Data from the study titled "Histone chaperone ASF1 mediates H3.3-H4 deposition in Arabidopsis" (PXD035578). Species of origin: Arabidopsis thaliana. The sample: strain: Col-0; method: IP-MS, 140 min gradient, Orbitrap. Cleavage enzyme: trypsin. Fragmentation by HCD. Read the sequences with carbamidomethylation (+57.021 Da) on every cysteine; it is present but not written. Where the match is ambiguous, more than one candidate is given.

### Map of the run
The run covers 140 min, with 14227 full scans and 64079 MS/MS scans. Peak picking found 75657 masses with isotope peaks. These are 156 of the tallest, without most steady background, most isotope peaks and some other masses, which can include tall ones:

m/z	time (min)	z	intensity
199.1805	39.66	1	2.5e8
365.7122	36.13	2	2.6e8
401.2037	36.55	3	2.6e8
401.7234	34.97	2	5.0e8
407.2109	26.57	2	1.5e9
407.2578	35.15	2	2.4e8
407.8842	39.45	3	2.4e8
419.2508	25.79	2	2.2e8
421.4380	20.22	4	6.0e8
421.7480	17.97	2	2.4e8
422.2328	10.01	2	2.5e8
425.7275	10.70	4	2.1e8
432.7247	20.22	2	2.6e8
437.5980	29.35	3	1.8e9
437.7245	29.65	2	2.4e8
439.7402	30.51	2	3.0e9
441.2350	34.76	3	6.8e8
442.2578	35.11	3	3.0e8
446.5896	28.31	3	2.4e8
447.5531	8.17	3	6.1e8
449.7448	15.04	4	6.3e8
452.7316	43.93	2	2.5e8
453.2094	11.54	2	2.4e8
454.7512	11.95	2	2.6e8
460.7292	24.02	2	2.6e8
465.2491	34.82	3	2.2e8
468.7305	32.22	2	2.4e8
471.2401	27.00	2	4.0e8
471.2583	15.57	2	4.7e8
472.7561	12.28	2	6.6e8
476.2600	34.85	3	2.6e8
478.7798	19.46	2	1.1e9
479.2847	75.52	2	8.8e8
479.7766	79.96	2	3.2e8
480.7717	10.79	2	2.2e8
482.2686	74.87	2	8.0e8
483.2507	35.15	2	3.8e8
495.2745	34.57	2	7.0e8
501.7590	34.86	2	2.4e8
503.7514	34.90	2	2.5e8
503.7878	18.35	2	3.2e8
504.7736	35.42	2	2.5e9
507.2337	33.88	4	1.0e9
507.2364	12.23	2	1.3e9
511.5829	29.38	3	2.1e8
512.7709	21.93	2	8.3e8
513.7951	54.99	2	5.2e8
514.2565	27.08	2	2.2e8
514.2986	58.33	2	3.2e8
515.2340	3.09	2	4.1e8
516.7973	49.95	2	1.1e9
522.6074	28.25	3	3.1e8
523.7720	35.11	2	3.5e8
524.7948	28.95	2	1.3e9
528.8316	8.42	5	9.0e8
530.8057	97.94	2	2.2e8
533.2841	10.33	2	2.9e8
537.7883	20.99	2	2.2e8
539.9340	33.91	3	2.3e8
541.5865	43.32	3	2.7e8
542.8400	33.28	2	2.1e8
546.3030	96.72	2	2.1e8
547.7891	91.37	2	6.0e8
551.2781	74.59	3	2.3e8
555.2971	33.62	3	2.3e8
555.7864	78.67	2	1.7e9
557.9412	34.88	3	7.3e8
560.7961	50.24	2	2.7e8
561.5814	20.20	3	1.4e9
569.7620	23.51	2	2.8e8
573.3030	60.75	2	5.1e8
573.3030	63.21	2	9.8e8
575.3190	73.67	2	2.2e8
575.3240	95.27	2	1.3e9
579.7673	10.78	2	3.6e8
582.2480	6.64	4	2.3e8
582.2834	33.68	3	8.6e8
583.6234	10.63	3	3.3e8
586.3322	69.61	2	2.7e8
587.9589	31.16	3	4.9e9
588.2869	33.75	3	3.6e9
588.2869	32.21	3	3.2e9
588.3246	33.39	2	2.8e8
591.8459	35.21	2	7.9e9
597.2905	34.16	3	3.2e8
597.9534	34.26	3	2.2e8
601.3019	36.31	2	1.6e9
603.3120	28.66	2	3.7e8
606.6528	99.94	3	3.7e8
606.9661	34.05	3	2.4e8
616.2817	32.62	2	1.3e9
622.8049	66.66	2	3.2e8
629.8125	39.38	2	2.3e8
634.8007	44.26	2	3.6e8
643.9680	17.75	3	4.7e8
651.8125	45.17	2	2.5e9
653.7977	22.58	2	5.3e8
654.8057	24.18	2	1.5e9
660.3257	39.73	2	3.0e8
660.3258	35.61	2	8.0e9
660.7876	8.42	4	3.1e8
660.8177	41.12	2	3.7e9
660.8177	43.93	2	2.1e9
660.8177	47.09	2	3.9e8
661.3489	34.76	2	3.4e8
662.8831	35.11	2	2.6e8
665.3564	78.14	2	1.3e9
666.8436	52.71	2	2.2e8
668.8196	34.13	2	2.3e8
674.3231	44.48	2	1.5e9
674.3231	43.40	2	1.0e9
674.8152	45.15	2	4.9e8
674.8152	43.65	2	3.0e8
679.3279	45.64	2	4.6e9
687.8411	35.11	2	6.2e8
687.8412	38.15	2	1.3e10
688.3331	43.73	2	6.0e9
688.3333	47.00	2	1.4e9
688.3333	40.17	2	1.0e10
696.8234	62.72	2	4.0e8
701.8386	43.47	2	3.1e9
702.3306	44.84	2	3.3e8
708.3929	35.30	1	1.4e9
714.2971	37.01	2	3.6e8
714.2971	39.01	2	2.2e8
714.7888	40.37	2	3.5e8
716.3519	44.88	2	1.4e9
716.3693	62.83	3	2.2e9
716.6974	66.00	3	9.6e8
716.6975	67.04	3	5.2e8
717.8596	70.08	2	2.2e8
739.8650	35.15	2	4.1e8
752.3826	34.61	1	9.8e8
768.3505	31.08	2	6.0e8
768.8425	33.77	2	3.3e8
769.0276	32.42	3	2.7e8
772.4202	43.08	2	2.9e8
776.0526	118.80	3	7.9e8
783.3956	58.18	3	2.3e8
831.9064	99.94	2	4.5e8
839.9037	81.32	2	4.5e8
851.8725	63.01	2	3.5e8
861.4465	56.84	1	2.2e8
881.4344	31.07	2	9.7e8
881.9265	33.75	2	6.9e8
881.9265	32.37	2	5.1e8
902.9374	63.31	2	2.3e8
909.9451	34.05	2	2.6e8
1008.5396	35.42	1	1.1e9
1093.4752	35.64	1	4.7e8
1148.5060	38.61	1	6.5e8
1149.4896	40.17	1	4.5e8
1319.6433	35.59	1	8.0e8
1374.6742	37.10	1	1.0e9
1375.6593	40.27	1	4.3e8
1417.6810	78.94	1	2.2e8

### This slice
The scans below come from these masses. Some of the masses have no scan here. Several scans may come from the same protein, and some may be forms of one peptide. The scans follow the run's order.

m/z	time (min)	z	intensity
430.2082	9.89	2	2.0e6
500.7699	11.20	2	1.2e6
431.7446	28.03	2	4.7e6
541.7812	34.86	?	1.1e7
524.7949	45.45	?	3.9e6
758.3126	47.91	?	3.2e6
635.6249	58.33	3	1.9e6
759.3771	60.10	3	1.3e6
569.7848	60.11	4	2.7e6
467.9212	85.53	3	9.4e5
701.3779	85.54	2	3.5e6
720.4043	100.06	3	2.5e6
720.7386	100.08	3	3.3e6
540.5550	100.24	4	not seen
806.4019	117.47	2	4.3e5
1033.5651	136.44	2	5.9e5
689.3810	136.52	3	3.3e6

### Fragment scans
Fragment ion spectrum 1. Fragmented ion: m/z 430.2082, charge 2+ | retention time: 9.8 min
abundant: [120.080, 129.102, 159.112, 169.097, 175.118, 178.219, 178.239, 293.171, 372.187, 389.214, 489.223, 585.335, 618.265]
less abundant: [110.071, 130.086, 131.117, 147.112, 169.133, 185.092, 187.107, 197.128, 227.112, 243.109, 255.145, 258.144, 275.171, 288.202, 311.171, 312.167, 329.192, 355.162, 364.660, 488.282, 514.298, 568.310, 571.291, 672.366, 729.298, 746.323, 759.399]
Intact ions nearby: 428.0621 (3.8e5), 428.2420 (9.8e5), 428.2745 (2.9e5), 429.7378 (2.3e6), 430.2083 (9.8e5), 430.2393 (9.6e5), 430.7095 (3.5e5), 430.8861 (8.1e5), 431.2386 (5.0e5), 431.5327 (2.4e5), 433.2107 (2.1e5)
Peak labels: y1 +R at 175.118, y3 +GP at 329.192, y4 +C at 489.223, y5 +E at 618.265, y6 +Q at 746.323, y2-NH3 at 255.145, y3-NH3 at 312.167, y6-NH3 at 729.298, y6-H2O^2 at 364.660
Top hit: LQECGPR, confident
Source protein: hypothetical protein (AT9943_LOCUS14558, A0A7G2EWL1)
Likely interfering peptide: VSSPVNQK, 2+, precursor 429.74. Ions: y1 at 147.112, b2 at 187.107, y2 at 275.171, y3 at 389.214, y4 at 488.282, y5 at 585.335, y6 at 672.366, y7 at 759.399

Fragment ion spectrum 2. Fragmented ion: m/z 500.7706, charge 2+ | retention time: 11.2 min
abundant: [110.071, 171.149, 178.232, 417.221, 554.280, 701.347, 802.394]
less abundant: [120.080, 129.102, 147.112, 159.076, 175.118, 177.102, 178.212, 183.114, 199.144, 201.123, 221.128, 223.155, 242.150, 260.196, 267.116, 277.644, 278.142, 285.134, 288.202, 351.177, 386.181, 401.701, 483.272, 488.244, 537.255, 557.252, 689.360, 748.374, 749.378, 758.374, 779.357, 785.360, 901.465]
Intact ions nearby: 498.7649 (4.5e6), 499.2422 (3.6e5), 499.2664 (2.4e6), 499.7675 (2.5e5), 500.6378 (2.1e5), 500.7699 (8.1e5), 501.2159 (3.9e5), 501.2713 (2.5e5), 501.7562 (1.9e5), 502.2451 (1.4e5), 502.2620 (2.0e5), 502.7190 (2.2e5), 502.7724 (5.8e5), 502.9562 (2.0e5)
Peak labels: y1 +R at 175.118, y3 +NQ at 417.221, y4 +H at 554.280, y4^2 at 277.644, y5 +F at 701.347, y5^2 at 351.177, y6 +T at 802.394, y6^2 at 401.701, y7 +V at 901.465, b2 +VV at 199.144, y4-NH3 at 537.255, a2 at 171.149, VT-H2O internal at 183.114, VT internal at 201.123, FH internal at 285.134, TFH internal at 386.181, imm. H at 110.071, imm. F at 120.080
Top hit: VVTFHNQR, confident
Source protein: hypothetical protein (AT9943_LOCUS14558, A0A7G2EWL1)

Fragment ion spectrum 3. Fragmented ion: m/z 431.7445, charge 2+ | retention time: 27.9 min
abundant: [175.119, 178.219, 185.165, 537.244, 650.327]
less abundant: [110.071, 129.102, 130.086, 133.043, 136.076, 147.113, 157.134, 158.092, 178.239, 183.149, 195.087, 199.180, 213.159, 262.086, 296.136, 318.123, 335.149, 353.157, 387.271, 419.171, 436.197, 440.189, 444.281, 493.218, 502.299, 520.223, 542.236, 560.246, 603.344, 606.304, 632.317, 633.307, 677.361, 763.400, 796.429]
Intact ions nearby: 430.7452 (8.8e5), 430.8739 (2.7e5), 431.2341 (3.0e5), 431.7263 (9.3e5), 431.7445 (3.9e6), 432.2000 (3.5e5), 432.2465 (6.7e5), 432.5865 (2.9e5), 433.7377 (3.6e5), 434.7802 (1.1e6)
Peak labels: y1 +R at 175.119, y2 +C at 335.149, y3 +T at 436.197, y4 +T at 537.244, y5 +L at 650.327, b2 +VL at 213.159, y1-NH3 at 158.092, y2-NH3 at 318.123, y3-NH3 at 419.171, y5-H2O at 632.317, y5-NH3 at 633.307, a2 at 185.165, TC internal at 262.086, imm. C(cam) at 133.043
Top hit: VLLTTCR, confident
Source protein: hypothetical protein (AT9943_LOCUS14558, A0A7G2EWL1)

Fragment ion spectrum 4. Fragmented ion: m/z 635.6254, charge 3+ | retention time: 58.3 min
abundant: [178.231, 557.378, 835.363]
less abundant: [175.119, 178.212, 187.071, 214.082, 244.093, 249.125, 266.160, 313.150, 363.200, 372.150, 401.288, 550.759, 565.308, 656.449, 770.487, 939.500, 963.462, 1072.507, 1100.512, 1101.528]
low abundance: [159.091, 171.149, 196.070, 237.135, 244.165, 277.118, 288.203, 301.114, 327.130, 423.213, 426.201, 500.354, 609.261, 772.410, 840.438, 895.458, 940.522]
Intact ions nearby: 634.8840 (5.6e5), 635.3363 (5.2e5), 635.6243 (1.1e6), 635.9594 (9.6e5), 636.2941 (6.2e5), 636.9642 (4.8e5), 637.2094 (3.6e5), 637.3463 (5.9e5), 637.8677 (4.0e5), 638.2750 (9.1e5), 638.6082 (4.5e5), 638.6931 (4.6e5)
Peak labels: y1 +R at 175.119, y3 +TS at 363.200, y5 +MD at 609.261, y7 +PE at 835.363, y8 +K at 963.462, y9 +H at 1100.512, y9^2 at 550.759, b3 +GGE at 244.093, WVH internal at 423.213, imm. W at 159.091
Top hit: GGEFEWVHKPEMDTSR, fairly confident
Source protein: hypothetical protein (AT9943_LOCUS14558, A0A7G2EWL1)

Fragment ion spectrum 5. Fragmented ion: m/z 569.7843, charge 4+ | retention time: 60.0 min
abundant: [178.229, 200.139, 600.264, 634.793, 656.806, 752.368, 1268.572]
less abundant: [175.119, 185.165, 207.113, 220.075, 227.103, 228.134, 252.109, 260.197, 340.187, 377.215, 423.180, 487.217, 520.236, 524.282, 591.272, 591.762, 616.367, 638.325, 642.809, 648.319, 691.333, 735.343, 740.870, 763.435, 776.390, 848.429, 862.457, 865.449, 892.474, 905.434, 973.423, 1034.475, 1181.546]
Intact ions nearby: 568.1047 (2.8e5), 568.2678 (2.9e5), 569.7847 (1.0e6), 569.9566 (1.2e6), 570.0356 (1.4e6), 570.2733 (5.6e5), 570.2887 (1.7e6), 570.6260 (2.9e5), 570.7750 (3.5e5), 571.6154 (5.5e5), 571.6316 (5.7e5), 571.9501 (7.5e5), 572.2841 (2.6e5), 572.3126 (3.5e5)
Peak labels: y1 +R at 175.119, y3 +TT at 377.215, y4 +F at 524.282, y5 +N at 638.325, y6 +N at 752.368, y7 +L at 865.449, b2 +NH at 252.109, b9 at 973.423, b9^2 at 487.217, b11^2 +PE at 600.264, b12^2 +L at 656.806, y6-NH3 at 735.343, y7-NH3 at 848.429, PEL internal at 340.187
Top hit: NHGNPTSHQPELVLNNFTTR, confident
Source protein: hypothetical protein (AT9943_LOCUS14558, A0A7G2EWL1)

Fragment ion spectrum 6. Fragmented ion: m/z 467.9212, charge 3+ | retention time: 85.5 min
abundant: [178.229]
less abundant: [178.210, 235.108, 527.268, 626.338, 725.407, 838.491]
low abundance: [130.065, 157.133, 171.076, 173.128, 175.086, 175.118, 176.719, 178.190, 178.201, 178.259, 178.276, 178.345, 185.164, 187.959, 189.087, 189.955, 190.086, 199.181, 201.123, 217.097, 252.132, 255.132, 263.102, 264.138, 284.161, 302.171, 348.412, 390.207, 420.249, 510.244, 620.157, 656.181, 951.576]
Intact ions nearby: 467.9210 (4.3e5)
Peak labels: y1 +R at 175.118, y3 +TN at 390.207, y4 +H at 527.268, y4^2 at 264.138, y5 +V at 626.338, y6 +V at 725.407, y7 +I at 838.491, y8 +L at 951.576, b2 +DF at 263.102, y4-NH3 at 510.244, y4-H2O^2 at 255.132, a2 at 235.108, TSL-H2O internal at 284.161, TSL internal at 302.171
Top hit: DFTSLIVVHTNR, confident
Source protein: hypothetical protein (AT9943_LOCUS14558, A0A7G2EWL1)

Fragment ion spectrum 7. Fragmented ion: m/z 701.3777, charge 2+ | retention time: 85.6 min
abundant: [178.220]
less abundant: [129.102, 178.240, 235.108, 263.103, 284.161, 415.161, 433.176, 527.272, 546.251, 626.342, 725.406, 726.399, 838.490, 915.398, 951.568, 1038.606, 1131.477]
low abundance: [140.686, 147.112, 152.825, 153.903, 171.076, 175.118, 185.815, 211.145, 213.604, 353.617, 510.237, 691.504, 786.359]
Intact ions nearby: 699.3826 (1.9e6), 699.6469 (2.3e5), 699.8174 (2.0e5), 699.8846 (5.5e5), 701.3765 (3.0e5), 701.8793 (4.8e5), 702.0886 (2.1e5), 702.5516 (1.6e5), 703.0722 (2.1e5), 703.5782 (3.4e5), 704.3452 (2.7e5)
Same neutral mass as scan 6, at another charge and at about the same time. The peaks in common include that scan's b2, y1, y4, y5, y6, y7 and y8.
Peak labels: y1 +R at 175.118, y4 +HTN at 527.272, y5 +V at 626.342, y6 +V at 725.406, y7 +I at 838.490, y8 +L at 951.568, y9 +S at 1038.606, b2 +DF at 263.103, y4-NH3 at 510.237, b4-H2O at 433.176, b5-H2O at 546.251, a2 at 235.108
Top hit: DFTSLIVVHTNR, confident
Source protein: hypothetical protein (AT9943_LOCUS14558, A0A7G2EWL1)

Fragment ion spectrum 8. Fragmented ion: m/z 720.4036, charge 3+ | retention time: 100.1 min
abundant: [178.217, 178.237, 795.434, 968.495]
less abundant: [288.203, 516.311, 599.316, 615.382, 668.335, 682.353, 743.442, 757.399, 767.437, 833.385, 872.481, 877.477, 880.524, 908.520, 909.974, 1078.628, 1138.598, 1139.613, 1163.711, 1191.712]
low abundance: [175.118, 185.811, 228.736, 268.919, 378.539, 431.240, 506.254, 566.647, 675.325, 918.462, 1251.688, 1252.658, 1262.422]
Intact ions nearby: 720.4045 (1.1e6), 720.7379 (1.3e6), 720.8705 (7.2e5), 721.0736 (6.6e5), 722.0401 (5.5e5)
Peak labels: y3 +HFK at 431.240, y7 at 757.399, y9 +PN at 968.495, y11 +GL at 1138.598, y12 +I at 1251.688, b6 at 682.353, b7 +L at 795.434, b8 +I at 908.520, b10 +IG at 1078.628, b11 +L at 1191.712, a7 at 767.437, a8 at 880.524, a11 at 1163.711
Top hit: REPDALLIIGLPNGPTAHFK, fairly confident
Source protein: hypothetical protein (AT9943_LOCUS14558, A0A7G2EWL1)

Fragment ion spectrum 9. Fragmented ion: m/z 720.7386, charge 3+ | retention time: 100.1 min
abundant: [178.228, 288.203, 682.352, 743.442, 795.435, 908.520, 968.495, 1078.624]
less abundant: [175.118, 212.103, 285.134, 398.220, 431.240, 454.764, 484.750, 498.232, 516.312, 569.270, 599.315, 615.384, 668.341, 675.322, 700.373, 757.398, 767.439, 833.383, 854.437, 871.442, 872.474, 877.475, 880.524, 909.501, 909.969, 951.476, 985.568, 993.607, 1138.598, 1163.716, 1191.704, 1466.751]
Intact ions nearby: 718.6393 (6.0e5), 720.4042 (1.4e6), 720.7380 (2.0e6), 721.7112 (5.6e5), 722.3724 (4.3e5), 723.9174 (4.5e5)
Peak labels: y3 +HFK at 431.240, y6 +PTA at 700.373, y7 +G at 757.398, y8 +N at 871.442, y9 +P at 968.495, y9^2 at 484.750, y11 +GL at 1138.598, b4 at 498.232, b5 +A at 569.270, b5^2 at 285.134, b6 +L at 682.352, b7 +L at 795.435, b7^2 at 398.220, b8 +I at 908.520, b8^2 at 454.764, b10 +IG at 1078.624, b11 +L at 1191.704, y9-NH3 at 951.476, a7 at 767.439, a8 at 880.524, a11 at 1163.716, PN internal at 212.103
Top hit: REPDALLIIGLPNGPTAHFK selected as M+1, confident
Source protein: hypothetical protein (AT9943_LOCUS14558, A0A7G2EWL1)

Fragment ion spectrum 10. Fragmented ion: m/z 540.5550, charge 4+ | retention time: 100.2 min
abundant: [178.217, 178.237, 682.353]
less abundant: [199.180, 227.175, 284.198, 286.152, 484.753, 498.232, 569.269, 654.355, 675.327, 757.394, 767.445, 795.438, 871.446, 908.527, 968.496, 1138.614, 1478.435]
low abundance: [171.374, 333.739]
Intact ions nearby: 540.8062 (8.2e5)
The same neutral mass as scan 8, in a different charge state and at about the same time. The peaks in common include scan 8's b6, b7, b8, y9 and y11.
Peak labels: y8 at 871.446, y9 +P at 968.496, y9^2 at 484.753, y11 +GL at 1138.614, b2 +RE at 286.152, b4 +PD at 498.232, b5 +A at 569.269, b6 +L at 682.353, b7 +L at 795.438, b8 +I at 908.527, a6 at 654.355, a7 at 767.445, LL-CO internal at 199.180, LL internal at 227.175, IIG internal at 284.198
Top hit: REPDALLIIGLPNGPTAHFK, confident
Source protein: hypothetical protein (AT9943_LOCUS14558, A0A7G2EWL1)

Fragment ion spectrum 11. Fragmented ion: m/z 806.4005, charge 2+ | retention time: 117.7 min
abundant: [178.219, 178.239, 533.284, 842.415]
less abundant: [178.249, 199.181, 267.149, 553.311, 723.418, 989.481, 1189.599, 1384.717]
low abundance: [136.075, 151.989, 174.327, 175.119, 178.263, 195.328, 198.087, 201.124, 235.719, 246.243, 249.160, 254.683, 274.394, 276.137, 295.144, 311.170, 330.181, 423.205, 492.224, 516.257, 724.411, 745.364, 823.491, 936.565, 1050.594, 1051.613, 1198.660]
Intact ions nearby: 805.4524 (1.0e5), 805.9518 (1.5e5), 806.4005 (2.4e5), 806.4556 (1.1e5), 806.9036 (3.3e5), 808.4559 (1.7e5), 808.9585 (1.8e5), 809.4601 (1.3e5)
Peak labels: y1 +R at 175.119, y4 +PNF at 533.284, y6 +PD at 745.364, y7 +P at 842.415, y8 +F at 989.481, y10 +SL at 1189.599, b2 +FF at 295.144, b3 +Q at 423.205, y4-NH3 at 516.257, b4-H2O at 492.224, a2 at 267.149
Top hit: FFQSLFPPDPNFR, confident
Source protein: hypothetical protein (AT9943_LOCUS14558, A0A7G2EWL1)

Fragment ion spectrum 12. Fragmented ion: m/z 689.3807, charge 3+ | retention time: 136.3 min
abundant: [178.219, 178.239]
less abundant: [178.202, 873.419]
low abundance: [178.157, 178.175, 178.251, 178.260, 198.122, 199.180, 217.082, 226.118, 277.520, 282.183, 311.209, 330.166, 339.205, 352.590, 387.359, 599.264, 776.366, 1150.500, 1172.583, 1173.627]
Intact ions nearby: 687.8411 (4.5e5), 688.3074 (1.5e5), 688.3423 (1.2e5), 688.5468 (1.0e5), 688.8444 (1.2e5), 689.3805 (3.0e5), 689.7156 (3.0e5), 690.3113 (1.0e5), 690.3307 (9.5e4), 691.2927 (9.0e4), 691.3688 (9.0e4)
Peak labels: y6 at 776.366, y7 +P at 873.419, b3 +GPA at 226.118, b4 +L at 339.205, a3 at 198.122, a4 at 311.209
Top hit: GPALISELLSVIPNSHYQK, fairly confident
Source protein: hypothetical protein (AT9943_LOCUS14558, A0A7G2EWL1)

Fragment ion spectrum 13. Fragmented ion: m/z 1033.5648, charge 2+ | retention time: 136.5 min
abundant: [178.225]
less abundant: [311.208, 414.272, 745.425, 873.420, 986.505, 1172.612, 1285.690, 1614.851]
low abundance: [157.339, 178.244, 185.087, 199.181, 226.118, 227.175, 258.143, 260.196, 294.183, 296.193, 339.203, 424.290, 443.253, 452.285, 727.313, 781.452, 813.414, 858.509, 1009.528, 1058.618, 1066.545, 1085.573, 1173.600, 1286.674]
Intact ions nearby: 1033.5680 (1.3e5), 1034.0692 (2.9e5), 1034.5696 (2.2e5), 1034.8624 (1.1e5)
The same neutral mass as scan 12, at another charge and at about the same time. Shared peaks include that scan's b3, b4 and y7.
Peak labels: y7 at 873.420, y8 +I at 986.505, y9 +V at 1085.573, y10 +S at 1172.612, y11 +L at 1285.690, y14 +SEL at 1614.851, b3 +GPA at 226.118, b4 +L at 339.203, b5 +I at 452.285, b8 +SEL at 781.452, y2-NH3 at 258.143, a4 at 311.208, a5 at 424.290, LISE internal at 443.253, PNSHYQ internal at 727.313
Top hit: GPALISELLSVIPNSHYQK, fairly confident
Source protein: hypothetical protein (AT9943_LOCUS14558, A0A7G2EWL1)

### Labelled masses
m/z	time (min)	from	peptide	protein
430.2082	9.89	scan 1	LQECGPR	hypothetical protein (A0A7G2EWL1)
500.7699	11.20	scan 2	VVTFHNQR	hypothetical protein (A0A7G2EWL1)
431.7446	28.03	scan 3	VLLTTCR	hypothetical protein (A0A7G2EWL1)
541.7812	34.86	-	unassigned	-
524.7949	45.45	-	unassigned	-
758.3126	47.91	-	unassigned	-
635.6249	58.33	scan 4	GGEFEWVHKPEMDTSR	hypothetical protein (A0A7G2EWL1)
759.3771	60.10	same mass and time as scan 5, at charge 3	NHGNPTSHQPELVLNNFTTR	hypothetical protein (A0A7G2EWL1)
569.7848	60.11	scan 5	NHGNPTSHQPELVLNNFTTR	hypothetical protein (A0A7G2EWL1)
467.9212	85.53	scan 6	DFTSLIVVHTNR	hypothetical protein (A0A7G2EWL1)
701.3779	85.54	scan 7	DFTSLIVVHTNR	hypothetical protein (A0A7G2EWL1)
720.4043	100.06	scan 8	REPDALLIIGLPNGPTAHFK	hypothetical protein (A0A7G2EWL1)
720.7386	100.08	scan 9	REPDALLIIGLPNGPTAHFK selected as M+1	hypothetical protein (A0A7G2EWL1)
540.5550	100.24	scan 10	REPDALLIIGLPNGPTAHFK	hypothetical protein (A0A7G2EWL1)
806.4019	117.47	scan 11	FFQSLFPPDPNFR	hypothetical protein (A0A7G2EWL1)
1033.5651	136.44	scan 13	GPALISELLSVIPNSHYQK	hypothetical protein (A0A7G2EWL1)
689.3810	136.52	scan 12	GPALISELLSVIPNSHYQK	hypothetical protein (A0A7G2EWL1)

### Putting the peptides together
- Scans 1, 2, 3, 4, 5, 6, 7, 8, 9, 10, 11, 12 and 13: 9 peptides of hypothetical protein (AT9943_LOCUS14558, A0A7G2EWL1). These scans cover residues 129-135, 141-159, 176-207, 219-238, 246-258, 262-269, 300-306 and 323-338 of its 788 residues.